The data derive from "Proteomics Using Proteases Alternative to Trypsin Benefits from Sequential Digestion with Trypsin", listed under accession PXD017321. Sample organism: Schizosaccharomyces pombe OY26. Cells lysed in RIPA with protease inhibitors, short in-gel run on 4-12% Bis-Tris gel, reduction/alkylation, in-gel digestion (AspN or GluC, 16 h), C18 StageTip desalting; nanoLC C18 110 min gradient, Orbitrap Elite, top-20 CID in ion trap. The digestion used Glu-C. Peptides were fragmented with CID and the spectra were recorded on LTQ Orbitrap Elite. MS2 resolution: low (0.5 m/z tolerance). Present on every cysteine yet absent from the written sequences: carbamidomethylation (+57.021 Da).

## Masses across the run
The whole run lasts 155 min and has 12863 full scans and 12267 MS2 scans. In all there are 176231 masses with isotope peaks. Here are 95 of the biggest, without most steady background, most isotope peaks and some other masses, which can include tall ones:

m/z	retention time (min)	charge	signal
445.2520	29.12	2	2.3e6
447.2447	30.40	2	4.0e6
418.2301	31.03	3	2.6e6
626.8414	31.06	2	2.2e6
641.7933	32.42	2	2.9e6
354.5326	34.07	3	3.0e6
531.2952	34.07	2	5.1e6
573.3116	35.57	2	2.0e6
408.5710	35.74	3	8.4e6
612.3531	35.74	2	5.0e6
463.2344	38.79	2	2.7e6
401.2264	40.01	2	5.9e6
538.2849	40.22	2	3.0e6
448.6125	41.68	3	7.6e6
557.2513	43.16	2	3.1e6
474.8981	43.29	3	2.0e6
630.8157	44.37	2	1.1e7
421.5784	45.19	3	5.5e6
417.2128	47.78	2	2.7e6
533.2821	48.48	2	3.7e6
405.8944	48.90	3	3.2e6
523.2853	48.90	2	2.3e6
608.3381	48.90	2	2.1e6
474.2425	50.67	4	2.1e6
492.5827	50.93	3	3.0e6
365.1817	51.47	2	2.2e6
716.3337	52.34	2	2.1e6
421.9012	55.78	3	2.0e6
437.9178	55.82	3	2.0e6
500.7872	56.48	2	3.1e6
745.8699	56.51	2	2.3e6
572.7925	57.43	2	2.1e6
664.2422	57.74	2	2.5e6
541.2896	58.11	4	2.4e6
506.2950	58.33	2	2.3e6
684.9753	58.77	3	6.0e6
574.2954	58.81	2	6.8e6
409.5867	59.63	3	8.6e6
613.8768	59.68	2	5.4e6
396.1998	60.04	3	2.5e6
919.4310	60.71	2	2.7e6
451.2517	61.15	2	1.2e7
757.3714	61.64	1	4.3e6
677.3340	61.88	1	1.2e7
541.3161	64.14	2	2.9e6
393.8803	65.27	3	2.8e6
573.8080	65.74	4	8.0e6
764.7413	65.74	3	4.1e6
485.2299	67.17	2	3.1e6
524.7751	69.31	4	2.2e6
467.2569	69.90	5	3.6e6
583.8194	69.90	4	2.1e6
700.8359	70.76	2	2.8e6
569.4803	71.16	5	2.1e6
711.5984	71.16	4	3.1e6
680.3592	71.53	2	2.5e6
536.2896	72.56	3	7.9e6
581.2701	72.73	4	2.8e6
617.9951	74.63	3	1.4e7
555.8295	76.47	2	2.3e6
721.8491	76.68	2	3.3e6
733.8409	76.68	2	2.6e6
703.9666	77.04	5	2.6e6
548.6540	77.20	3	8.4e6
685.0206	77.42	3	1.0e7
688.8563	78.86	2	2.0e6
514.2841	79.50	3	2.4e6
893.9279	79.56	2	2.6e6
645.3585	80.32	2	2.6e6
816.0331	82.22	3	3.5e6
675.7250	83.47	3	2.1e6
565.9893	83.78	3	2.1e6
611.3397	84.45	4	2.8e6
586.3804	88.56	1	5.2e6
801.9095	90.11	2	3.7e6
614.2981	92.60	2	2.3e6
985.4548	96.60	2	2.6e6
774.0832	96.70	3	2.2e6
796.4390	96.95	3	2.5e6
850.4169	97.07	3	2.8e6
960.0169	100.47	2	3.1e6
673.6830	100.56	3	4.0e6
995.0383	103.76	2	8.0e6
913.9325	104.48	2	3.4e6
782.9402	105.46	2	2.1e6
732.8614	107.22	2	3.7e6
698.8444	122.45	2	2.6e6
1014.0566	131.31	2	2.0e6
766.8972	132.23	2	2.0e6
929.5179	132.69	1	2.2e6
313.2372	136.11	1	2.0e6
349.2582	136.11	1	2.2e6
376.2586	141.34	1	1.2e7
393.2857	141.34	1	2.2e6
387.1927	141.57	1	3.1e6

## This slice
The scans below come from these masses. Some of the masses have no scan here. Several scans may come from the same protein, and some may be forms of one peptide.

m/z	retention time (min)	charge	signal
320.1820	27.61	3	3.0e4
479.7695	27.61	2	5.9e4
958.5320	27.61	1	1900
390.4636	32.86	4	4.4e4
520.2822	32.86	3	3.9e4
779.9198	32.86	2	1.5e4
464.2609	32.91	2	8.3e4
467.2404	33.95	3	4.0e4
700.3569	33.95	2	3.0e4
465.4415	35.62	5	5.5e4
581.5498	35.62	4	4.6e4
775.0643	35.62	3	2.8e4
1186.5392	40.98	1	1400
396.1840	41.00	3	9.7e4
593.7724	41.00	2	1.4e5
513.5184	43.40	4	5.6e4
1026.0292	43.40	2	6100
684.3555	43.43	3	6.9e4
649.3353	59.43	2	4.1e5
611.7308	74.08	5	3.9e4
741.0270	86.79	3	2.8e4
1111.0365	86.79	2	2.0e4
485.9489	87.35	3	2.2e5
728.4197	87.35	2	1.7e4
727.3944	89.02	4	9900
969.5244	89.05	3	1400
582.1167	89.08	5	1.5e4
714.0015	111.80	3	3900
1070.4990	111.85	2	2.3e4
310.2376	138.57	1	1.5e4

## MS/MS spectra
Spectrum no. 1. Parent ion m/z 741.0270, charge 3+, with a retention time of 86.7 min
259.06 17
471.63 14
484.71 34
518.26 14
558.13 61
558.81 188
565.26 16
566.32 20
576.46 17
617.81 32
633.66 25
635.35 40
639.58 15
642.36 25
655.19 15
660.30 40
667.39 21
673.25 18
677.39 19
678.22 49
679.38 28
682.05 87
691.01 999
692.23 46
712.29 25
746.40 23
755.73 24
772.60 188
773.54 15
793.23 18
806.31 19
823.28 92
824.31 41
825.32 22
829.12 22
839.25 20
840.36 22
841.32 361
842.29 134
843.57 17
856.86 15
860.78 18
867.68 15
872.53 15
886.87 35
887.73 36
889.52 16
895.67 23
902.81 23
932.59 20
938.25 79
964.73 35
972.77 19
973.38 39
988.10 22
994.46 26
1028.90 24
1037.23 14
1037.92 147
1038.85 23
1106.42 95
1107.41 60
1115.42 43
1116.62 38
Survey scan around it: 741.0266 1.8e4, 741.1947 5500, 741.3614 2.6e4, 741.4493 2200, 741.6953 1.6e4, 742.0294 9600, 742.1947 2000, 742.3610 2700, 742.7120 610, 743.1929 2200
Suggested sequence: SFQSDIYPPAPSGKPSLTAEE 0.99
Source protein: Coronin-like protein crn1 (crn1, O13923)
Ions assigned: [(691.01, "y14++"), (841.32, "b7"), (772.60, "y15++"), (1037.92, "b20++"), (842.29, "b7 13C"), (1106.42, "b10"), (823.28, "b7-H2O"), (682.05, "y14-H2O++"), (938.25, "b8"), (558.13, "y11++"), (1107.41, "b10 13C"), (678.22, "b6"), (1115.42, "y11"), (660.30, "b6-H2O"), (1116.62, "y11 13C"), (679.38, "b6 13C"), (642.36, "y13++"), (746.40, "y7")]

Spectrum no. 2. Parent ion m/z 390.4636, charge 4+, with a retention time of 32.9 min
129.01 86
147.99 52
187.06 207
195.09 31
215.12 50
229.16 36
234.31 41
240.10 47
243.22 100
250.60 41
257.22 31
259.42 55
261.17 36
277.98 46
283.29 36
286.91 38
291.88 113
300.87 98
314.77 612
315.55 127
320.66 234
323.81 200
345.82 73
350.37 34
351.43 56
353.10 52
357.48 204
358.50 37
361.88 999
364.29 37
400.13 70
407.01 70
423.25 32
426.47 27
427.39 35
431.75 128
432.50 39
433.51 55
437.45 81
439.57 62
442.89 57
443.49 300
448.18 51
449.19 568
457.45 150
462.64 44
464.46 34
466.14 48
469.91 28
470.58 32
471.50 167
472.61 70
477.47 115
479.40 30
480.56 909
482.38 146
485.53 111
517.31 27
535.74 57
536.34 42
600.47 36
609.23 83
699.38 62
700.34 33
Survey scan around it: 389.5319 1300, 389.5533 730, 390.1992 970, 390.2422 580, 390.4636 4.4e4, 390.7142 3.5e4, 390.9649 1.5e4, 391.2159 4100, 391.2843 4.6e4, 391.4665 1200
Suggested sequence: DVKKEPSEEKKLE 0.99
Source protein: Coronin-like protein crn1 (crn1, O13923)
Ions assigned: [(480.56, "y8++"), (449.19, "y11+++"), (320.66, "y8+++"), (187.06, "a2"), (323.81, "y5++"), (457.45, "b8++"), (431.75, "y7++"), (243.22, "y2-H2O"), (300.87, "b5++"), (609.23, "y10++"), (147.99, "y1"), (215.12, "b2"), (261.17, "y2"), (517.31, "y4")]

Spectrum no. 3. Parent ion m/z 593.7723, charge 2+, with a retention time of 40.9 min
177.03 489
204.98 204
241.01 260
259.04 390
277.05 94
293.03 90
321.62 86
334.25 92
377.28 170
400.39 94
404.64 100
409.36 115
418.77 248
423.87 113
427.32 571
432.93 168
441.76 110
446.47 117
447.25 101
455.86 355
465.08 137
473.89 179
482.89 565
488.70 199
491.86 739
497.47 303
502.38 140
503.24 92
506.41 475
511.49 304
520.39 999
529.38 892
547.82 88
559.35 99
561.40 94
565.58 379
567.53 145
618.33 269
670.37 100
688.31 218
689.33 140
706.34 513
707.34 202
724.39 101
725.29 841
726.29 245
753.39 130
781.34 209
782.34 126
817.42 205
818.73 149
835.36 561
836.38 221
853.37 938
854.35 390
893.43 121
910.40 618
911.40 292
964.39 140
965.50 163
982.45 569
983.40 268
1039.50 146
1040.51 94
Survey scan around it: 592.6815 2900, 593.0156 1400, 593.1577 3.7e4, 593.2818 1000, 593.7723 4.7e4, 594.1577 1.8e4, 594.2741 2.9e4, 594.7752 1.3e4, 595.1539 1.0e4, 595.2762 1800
Suggested sequence: GFEKRYEEE 0.99
Source protein: Coronin-like protein crn1 (crn1, O13923)
Ions assigned: [(520.39, "b8++"), (853.37, "y6"), (725.29, "y5"), (491.86, "y7++"), (910.40, "b7"), (427.32, "y6++"), (982.45, "y7"), (177.03, "a2"), (854.35, "y6 13C"), (565.58, "y8++"), (455.86, "b7++"), (911.40, "b7 13C"), (618.33, "b5"), (983.40, "y7 13C"), (726.29, "y5 13C"), (781.34, "b6"), (204.98, "b2"), (1039.50, "b8"), (964.39, "y7-H2O"), (753.39, "a6"), (782.34, "b6 13C"), (893.43, "b7-NH3"), (277.05, "y2"), (1040.51, "b8 13C"), (334.25, "b3")]

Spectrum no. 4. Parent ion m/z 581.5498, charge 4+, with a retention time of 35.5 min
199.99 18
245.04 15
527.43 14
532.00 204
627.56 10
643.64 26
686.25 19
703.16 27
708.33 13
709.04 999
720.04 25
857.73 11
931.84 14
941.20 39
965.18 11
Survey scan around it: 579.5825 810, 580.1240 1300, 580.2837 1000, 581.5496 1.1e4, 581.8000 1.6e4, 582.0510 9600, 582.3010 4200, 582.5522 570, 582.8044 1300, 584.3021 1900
Suggested sequence: AQPVSKPKESAEEQKPSKEPE 0.90
Source protein: Coronin-like protein crn1 (crn1, O13923)
Ions assigned: [(709.04, "y19+++"), (643.64, "y17+++"), (686.25, "y6"), (199.99, "b2"), (245.04, "y2"), (708.33, "b7")]

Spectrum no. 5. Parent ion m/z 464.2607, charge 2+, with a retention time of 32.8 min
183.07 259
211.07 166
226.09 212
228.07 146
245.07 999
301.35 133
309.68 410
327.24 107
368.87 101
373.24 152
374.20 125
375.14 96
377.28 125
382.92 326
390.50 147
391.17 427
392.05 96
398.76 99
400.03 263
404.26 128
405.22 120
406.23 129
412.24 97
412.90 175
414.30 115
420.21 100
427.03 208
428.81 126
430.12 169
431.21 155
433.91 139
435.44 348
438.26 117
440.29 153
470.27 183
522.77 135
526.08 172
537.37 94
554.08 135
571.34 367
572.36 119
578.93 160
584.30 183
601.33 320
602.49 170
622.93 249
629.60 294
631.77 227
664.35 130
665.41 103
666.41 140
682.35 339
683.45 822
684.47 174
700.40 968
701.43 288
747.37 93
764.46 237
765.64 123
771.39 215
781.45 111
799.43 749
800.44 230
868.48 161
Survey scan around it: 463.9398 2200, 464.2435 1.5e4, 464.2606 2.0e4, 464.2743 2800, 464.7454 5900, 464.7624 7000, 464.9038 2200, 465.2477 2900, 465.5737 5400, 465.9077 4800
Suggested sequence: KVETPKPE 0.99
Source protein: Coronin-like protein crn1 (crn1, O13923)
Ions assigned: [(245.07, "y2"), (700.40, "y6"), (683.45, "b6"), (799.43, "y7"), (571.34, "y5"), (701.43, "y6 13C"), (800.44, "y7 13C"), (470.27, "y4"), (684.47, "b6 13C"), (211.07, "b2-NH3"), (440.29, "b4-H2O"), (373.24, "y3"), (228.07, "b2 or y2-NH3"), (666.41, "b6-NH3"), (572.36, "y5 13C"), (781.45, "y7-H2O"), (537.37, "b5-H2O")]

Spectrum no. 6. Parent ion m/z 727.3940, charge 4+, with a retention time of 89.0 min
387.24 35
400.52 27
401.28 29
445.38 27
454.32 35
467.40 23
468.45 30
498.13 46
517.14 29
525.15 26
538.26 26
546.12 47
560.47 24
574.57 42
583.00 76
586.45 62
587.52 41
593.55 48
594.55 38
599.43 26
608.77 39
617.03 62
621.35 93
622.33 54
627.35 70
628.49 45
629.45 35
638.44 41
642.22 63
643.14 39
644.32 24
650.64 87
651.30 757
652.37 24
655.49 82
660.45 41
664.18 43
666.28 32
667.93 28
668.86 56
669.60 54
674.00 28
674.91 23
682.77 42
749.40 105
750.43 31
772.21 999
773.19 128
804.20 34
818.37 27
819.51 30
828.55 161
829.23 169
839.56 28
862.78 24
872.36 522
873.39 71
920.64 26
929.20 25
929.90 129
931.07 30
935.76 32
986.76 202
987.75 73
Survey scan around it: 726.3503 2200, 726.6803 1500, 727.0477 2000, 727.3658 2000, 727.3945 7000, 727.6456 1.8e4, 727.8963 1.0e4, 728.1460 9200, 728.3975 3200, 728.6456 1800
Suggested sequence: VMRAYKSVNDSIIEPISFIVPRRSE 0.99
Source protein: Coronin-like protein crn1 (crn1, O13923)
Ions assigned: [(772.21, "y13++"), (651.30, "y11++"), (872.36, "y15++"), (986.76, "y17++"), (828.55, "y14++"), (929.90, "y16++"), (749.40, "b6"), (621.35, "b5"), (387.24, "b3"), (750.43, "b6 13C")]

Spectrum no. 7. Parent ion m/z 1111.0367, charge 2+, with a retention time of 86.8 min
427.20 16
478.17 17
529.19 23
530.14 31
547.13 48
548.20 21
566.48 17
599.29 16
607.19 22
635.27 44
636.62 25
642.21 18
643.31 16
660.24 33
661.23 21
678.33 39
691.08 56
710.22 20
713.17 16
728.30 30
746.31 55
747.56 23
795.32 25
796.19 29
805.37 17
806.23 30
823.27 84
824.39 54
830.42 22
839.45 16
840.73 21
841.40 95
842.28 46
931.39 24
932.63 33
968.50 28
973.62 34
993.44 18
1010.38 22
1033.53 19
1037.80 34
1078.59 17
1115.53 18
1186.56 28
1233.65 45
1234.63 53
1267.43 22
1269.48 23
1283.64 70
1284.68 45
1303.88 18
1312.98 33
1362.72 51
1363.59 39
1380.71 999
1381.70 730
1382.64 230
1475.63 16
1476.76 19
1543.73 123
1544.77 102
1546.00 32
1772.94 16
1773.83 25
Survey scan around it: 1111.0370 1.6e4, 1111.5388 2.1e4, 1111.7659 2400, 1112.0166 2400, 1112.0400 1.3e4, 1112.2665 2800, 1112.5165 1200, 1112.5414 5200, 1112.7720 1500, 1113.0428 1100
The same neutral mass as scan 1, at another charge and at about the same time. The peaks in common include that scan's b6, b7, y7 and y14++.
Suggested sequence: SFQSDIYPPAPSGKPSLTAEE 0.99
Source protein: Coronin-like protein crn1 (crn1, O13923)
Ions assigned: [(1380.71, "y14"), (1381.70, "y14 13C"), (1543.73, "y15"), (1544.77, "y15 13C"), (841.40, "b7"), (823.27, "b7-H2O"), (1283.64, "y13"), (691.08, "y14++"), (746.31, "y7"), (1362.72, "y14-H2O"), (547.13, "b5-H2O"), (842.28, "b7 13C"), (1284.68, "y13 13C"), (678.33, "b6"), (660.24, "b6-H2O"), (728.30, "y7-H2O"), (931.39, "y9"), (830.42, "b16++"), (1772.94, "b17")]

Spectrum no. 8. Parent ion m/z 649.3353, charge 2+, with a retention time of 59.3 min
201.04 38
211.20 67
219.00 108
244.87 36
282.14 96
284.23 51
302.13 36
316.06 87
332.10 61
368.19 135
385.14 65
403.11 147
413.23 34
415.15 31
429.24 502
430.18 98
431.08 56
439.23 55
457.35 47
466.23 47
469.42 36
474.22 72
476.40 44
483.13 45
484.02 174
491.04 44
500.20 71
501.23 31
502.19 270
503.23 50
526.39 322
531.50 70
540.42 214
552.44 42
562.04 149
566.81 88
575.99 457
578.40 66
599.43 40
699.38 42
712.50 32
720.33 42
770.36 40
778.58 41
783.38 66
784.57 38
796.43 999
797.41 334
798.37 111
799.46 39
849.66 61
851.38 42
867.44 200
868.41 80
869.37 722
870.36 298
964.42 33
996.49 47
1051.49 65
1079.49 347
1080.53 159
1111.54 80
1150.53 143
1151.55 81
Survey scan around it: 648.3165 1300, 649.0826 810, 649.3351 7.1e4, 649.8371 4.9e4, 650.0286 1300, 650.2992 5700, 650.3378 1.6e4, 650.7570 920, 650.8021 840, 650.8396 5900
Suggested sequence: VSDEAPKAAPLAE 0.99
Source protein: Coronin-like protein crn1 (crn1, O13923)
Ions assigned: [(796.43, "y8"), (869.37, "b9"), (429.24, "y4"), (575.99, "b12++"), (1079.49, "b11"), (797.41, "y8 13C"), (870.36, "b9 13C"), (502.19, "b5"), (540.42, "b11++"), (867.44, "y9"), (484.02, "b5-H2O or b10++"), (1080.53, "b11 13C"), (403.11, "a4"), (1150.53, "b12"), (798.37, "b8"), (219.00, "y2"), (430.18, "y4 13C"), (566.81, "b12-H2O++"), (1151.55, "b12 13C"), (1111.54, "y11"), (868.41, "y9 13C"), (474.22, "a5"), (500.20, "y5"), (332.10, "y3"), (284.23, "b3-H2O"), (503.23, "b5 13C"), (996.49, "y10"), (851.38, "b9-H2O"), (770.36, "a8"), (799.46, "b8 13C"), (201.04, "y2-H2O"), (302.13, "b3"), (413.23, "b4-H2O"), (501.23, "y5 13C")]

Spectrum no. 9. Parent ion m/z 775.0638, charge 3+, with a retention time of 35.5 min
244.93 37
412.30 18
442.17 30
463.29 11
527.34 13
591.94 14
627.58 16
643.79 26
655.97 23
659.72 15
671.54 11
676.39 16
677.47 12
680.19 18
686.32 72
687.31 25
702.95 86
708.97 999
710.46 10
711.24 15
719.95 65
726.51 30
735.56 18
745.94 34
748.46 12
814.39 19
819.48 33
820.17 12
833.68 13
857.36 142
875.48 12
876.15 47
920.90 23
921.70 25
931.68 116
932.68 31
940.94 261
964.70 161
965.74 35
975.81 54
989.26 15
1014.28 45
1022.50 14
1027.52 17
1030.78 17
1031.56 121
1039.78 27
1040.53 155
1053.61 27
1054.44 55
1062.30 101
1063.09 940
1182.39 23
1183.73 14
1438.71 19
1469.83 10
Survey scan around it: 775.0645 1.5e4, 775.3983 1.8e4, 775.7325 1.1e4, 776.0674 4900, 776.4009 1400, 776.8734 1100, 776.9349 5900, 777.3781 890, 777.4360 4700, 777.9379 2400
The same neutral mass as scan 4, at another charge and at about the same time. Recurring here: scan 4's y2, y6 and y19+++.
Suggested sequence: AQPVSKPKESAEEQKPSKEPE 0.99
Source protein: Coronin-like protein crn1 (crn1, O13923)
Ions assigned: [(708.97, "y19+++"), (964.70, "y17++"), (1040.53, "b19++"), (857.36, "y15++"), (1062.30, "y19++"), (702.95, "y19-H2O+++"), (686.32, "y6"), (975.81, "b18++"), (1014.28, "y18++"), (244.93, "y2"), (687.31, "y6 13C"), (920.90, "y16++")]

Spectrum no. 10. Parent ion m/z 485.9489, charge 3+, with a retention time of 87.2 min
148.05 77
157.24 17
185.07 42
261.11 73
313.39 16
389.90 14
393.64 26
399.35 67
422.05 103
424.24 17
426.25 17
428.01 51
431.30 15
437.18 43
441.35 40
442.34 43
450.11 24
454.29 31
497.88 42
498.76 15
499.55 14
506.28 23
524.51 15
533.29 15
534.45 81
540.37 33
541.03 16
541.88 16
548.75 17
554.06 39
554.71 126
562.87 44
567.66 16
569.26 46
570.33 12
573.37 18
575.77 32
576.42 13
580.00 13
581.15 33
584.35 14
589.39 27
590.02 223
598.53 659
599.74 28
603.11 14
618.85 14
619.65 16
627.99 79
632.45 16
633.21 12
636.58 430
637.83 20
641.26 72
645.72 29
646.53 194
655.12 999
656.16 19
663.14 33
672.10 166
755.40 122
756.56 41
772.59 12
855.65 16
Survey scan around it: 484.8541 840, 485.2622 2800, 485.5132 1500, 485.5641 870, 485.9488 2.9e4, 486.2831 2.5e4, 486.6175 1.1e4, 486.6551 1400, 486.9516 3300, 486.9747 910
Suggested sequence: LAIRDWKIAQLE 0.99
Source protein: Coronin-like protein crn1 (crn1, O13923)
Ions assigned: [(655.12, "b11++"), (598.53, "b10++"), (636.58, "y10++"), (672.10, "y11++"), (755.40, "b6"), (534.45, "b9++"), (148.05, "y1"), (261.11, "y2"), (569.26, "b5"), (185.07, "b2"), (756.56, "b6 13C"), (454.29, "b4"), (570.33, "b5 13C")]

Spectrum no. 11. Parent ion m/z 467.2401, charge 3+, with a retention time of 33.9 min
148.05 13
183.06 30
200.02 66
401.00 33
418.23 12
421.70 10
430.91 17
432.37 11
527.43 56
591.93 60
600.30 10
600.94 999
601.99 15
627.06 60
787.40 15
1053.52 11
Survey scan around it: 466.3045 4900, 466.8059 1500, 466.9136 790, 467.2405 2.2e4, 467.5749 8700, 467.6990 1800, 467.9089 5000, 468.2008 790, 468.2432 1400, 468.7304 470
Suggested sequence: AQPVSKPKESAEE 0.60
Source protein: Coronin-like protein crn1 (crn1, O13923), if the peptide is right
Ions assigned: [(600.94, "y11++"), (200.02, "b2"), (627.06, "b12++"), (591.93, "y11-H2O++"), (401.00, "y11+++"), (183.06, "b2-NH3"), (148.05, "y1")]

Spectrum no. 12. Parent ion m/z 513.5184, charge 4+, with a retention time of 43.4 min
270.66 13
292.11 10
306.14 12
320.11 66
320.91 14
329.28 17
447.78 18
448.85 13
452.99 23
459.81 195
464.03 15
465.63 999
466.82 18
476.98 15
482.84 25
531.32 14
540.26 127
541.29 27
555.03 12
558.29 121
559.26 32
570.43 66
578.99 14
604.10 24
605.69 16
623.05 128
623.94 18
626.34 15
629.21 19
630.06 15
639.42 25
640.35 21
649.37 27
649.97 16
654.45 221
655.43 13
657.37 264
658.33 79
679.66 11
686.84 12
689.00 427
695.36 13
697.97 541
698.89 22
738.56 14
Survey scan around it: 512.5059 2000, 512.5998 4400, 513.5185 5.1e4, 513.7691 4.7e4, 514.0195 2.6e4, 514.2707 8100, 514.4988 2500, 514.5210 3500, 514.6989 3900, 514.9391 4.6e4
Suggested sequence: KAVSATVPSAGAQVQKHNEE 0.90
Source protein: Coronin-like protein crn1 (crn1, O13923)
Ions assigned: [(465.63, "y13+++"), (697.97, "y13++"), (689.00, "y13-H2O++"), (657.37, "b7"), (459.81, "y13-H2O+++"), (540.26, "b6-H2O"), (558.29, "b6"), (658.33, "b7 13C"), (570.43, "y10++"), (559.26, "b6 13C"), (649.37, "y12++")]

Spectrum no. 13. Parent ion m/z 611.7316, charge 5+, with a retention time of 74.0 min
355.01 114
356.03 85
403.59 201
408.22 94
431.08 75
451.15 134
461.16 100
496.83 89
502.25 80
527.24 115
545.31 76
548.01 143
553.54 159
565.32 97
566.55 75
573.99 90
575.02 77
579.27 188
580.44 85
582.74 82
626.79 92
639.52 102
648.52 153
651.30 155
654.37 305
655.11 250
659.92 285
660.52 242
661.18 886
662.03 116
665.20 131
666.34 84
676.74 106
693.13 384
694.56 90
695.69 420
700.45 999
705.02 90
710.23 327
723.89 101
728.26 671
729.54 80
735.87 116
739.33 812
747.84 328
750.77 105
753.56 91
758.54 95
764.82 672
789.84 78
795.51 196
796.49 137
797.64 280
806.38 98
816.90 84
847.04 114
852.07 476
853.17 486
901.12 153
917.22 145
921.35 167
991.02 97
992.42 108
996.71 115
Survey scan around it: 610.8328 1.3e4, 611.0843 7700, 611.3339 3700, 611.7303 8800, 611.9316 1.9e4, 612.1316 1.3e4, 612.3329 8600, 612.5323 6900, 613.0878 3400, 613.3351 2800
Suggested sequence: KEPFYVSKDKKDISAVNLADLNKRFE 0.99
Source protein: Coronin-like protein crn1 (crn1, O13923)
Ions assigned: [(739.33, "y13++"), (853.17, "y15++"), (852.07, "y22+++"), (693.13, "y5"), (654.37, "y17+++"), (795.51, "y14++"), (579.27, "y4"), (921.35, "y7"), (917.22, "y16++"), (451.15, "y3"), (665.20, "b5"), (355.01, "b3"), (992.42, "y8"), (806.38, "y6"), (580.44, "y4 13C"), (502.25, "b4"), (789.84, "b13++")]

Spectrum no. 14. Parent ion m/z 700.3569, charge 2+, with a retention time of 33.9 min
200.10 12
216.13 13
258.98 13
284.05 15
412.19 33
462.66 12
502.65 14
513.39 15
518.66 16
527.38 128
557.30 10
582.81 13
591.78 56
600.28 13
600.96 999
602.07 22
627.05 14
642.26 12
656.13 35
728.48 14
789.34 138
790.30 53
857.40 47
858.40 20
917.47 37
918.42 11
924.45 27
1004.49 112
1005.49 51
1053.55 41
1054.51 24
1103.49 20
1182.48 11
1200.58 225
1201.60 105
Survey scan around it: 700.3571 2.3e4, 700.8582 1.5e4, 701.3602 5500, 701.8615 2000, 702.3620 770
Suggested sequence: AQPVSKPKESAEE 0.99
Source protein: Coronin-like protein crn1 (crn1, O13923)
Ions assigned: [(600.96, "y11++"), (1200.58, "y11"), (789.34, "y7"), (1004.49, "y9"), (1201.60, "y11 13C"), (591.78, "y11-H2O++"), (790.30, "y7 13C"), (1005.49, "y9 13C"), (917.47, "y8"), (1103.49, "y10"), (200.10, "b2"), (918.42, "y8 13C")]

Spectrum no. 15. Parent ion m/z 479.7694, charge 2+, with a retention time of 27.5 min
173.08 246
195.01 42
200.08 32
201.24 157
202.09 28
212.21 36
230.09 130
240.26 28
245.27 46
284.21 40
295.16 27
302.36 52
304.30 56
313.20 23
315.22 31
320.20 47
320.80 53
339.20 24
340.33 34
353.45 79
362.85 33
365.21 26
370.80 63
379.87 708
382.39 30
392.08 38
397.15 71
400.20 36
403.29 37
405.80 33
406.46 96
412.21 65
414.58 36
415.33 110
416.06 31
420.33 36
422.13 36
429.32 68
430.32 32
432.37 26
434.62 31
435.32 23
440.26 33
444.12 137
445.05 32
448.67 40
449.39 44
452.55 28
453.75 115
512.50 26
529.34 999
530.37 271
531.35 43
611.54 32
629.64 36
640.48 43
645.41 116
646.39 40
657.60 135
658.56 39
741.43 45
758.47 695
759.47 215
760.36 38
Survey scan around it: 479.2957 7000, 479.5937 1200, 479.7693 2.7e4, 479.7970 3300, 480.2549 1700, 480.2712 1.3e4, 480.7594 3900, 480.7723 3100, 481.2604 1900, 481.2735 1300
Suggested sequence: TVTQPKRE 0.99
Source protein: Coronin-like protein crn1 (crn1, O13923)
Ions assigned: [(529.34, "y4"), (379.87, "y6++"), (758.47, "y6"), (530.37, "y4 13C"), (173.08, "a2"), (759.47, "y6 13C"), (201.24, "b2"), (657.60, "y5"), (415.33, "y3-NH3"), (406.46, "b7++"), (304.30, "y2"), (302.36, "b3"), (640.48, "y5-NH3"), (284.21, "b3-H2O"), (658.56, "y5 13C"), (432.37, "y3")]

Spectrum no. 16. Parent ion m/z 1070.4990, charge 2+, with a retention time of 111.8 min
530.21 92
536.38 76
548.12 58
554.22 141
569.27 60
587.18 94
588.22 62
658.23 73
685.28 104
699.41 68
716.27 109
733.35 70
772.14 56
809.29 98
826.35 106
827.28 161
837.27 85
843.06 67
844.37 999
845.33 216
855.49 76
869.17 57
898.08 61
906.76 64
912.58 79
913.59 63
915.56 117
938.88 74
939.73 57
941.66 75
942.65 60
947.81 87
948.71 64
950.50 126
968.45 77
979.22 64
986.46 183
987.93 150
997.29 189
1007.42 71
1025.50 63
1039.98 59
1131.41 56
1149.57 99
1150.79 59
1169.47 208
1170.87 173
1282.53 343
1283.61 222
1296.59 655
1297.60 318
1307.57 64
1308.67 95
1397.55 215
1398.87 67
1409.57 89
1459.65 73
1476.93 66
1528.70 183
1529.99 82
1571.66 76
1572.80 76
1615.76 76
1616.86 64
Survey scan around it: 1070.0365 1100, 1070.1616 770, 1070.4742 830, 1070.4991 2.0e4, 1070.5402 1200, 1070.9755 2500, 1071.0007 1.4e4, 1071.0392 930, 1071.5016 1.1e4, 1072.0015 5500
Suggested sequence: WASGKDAQPDLLDMSTLYE 0.99
Source protein: Coronin-like protein crn1 (crn1, O13923)
Ions assigned: [(844.37, "b8"), (1296.59, "y11"), (1282.53, "b12"), (1297.60, "y11 13C"), (1283.61, "b12 13C"), (845.33, "b8 13C"), (1397.55, "b13"), (1169.47, "b11"), (1528.70, "b14"), (827.28, "b8-NH3"), (915.56, "b17++"), (716.27, "b7"), (826.35, "b8-H2O"), (530.21, "b5"), (1615.76, "b15"), (1616.86, "b15 13C")]

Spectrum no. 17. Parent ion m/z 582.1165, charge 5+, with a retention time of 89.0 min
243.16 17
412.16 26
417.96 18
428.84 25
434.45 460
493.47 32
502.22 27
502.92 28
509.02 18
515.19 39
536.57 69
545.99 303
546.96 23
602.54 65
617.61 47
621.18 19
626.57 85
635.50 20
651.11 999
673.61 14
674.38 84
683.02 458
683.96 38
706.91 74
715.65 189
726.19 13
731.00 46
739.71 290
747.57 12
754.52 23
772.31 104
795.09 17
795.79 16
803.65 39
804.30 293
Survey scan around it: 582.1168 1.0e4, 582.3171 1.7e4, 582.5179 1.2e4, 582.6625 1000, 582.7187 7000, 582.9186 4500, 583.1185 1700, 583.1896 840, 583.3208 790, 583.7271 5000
Suggested sequence: VMRAYKSVNDSIIEPISFIVPRRSE 0.90
Source protein: Coronin-like protein crn1 (crn1, O13923)
Ions assigned: [(651.11, "y11++"), (683.02, "b12++"), (545.99, "y9++"), (804.30, "b14++"), (739.71, "b13++"), (715.65, "y12++"), (772.31, "y13++"), (626.57, "b11++"), (602.54, "y10++"), (515.19, "y13+++"), (502.22, "y8++"), (428.84, "y7++")]

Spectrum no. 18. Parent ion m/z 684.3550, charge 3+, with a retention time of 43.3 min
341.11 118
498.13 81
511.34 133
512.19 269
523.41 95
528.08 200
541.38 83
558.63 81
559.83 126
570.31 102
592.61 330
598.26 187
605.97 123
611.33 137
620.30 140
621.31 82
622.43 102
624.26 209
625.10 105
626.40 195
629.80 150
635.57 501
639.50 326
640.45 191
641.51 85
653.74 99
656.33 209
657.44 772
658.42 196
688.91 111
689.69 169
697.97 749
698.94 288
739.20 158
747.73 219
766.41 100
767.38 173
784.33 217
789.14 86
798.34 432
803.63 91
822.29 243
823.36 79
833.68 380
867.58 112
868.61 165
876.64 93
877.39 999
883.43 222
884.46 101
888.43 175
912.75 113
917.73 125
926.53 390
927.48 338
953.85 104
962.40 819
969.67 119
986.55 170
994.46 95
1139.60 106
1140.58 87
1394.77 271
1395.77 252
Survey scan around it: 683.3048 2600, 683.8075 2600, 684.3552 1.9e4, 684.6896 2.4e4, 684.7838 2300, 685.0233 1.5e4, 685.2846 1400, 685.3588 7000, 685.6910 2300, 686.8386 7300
The same neutral mass as scan 12, in a different charge state and at about the same time. Shared peaks include scan 12's b7, y10++ and y13++.
Suggested sequence: KAVSATVPSAGAQVQKHNEE 0.99
Source protein: Coronin-like protein crn1 (crn1, O13923)
Ions assigned: [(877.39, "y17++"), (962.40, "y19++"), (657.44, "b7"), (697.97, "y13++"), (635.57, "b19+++"), (798.34, "y15++"), (926.53, "y18++"), (833.68, "y16++"), (592.61, "b18+++"), (1394.77, "y13"), (883.43, "y7"), (747.73, "y14++"), (784.33, "y6"), (656.33, "y5"), (528.08, "y4"), (658.42, "b7 13C"), (767.38, "y6-NH3"), (605.97, "y11++"), (969.67, "b11"), (1139.60, "y10"), (570.31, "y10++"), (884.46, "y7 13C"), (994.46, "y8-NH3"), (1140.58, "y10 13C")]

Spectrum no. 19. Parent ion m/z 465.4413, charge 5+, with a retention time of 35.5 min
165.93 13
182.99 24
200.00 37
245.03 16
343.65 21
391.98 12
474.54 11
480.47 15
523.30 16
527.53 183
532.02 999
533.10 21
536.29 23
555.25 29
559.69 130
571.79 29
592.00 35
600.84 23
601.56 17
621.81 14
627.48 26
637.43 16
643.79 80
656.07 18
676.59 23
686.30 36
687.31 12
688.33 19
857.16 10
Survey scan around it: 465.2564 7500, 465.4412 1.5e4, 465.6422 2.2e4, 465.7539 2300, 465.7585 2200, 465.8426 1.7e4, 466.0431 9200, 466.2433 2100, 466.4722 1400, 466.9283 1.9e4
The same neutral mass as scan 4, in a different charge state and at about the same time. Recurring here: that scan's b2, y6 and y17+++.
Suggested sequence: AQPVSKPKESAEEQKPSKEPE 0.90
Source protein: Coronin-like protein crn1 (crn1, O13923)
Ions assigned: [(643.79, "y17+++"), (200.00, "b2"), (686.30, "y6"), (571.79, "y15+++"), (182.99, "b2-NH3"), (536.29, "y9++"), (600.84, "y10++"), (676.59, "y18+++"), (343.65, "y6++"), (687.31, "y6 13C")]

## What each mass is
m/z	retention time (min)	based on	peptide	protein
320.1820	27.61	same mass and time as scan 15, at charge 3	TVTQPKRE	crn1
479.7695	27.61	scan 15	TVTQPKRE	crn1
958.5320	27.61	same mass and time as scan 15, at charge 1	TVTQPKRE	crn1
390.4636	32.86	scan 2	DVKKEPSEEKKLE	crn1
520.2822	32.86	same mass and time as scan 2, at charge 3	DVKKEPSEEKKLE	crn1
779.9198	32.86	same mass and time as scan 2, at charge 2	DVKKEPSEEKKLE	crn1
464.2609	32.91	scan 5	KVETPKPE	crn1
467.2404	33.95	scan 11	AQPVSKPKESAEE (uncertain)	crn1, if the peptide is right
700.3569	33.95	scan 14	AQPVSKPKESAEE	crn1
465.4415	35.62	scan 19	AQPVSKPKESAEEQKPSKEPE	crn1
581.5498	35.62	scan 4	AQPVSKPKESAEEQKPSKEPE	crn1
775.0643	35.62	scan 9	AQPVSKPKESAEEQKPSKEPE	crn1
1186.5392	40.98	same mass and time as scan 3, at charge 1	GFEKRYEEE	crn1
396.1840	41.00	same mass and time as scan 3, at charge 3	GFEKRYEEE	crn1
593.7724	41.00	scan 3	GFEKRYEEE	crn1
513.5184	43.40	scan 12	KAVSATVPSAGAQVQKHNEE	crn1
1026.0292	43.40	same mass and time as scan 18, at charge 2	KAVSATVPSAGAQVQKHNEE	crn1
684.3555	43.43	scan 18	KAVSATVPSAGAQVQKHNEE	crn1
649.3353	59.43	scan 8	VSDEAPKAAPLAE	crn1
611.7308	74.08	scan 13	KEPFYVSKDKKDISAVNLADLNKRFE	crn1
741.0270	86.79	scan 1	SFQSDIYPPAPSGKPSLTAEE	crn1
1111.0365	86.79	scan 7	SFQSDIYPPAPSGKPSLTAEE	crn1
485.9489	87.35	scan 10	LAIRDWKIAQLE	crn1
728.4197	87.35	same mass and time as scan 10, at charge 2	LAIRDWKIAQLE	crn1
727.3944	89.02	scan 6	VMRAYKSVNDSIIEPISFIVPRRSE	crn1
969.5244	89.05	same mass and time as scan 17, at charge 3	VMRAYKSVNDSIIEPISFIVPRRSE	crn1
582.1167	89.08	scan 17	VMRAYKSVNDSIIEPISFIVPRRSE	crn1
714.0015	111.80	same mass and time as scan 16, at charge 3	WASGKDAQPDLLDMSTLYE	crn1
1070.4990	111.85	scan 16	WASGKDAQPDLLDMSTLYE	crn1
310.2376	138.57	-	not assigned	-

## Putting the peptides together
- Scans 1, 2, 3, 4, 5, 6, 7, 8, 9, 10, 12, 13, 14, 15, 16, 17, 18 and 19: 13 peptides of Coronin-like protein crn1 (crn1, O13923). These scans cover residues 333-397, 404-452, 480-487, 508-533 and 540-586 of its 601 residues. Scan 11 may belong here too.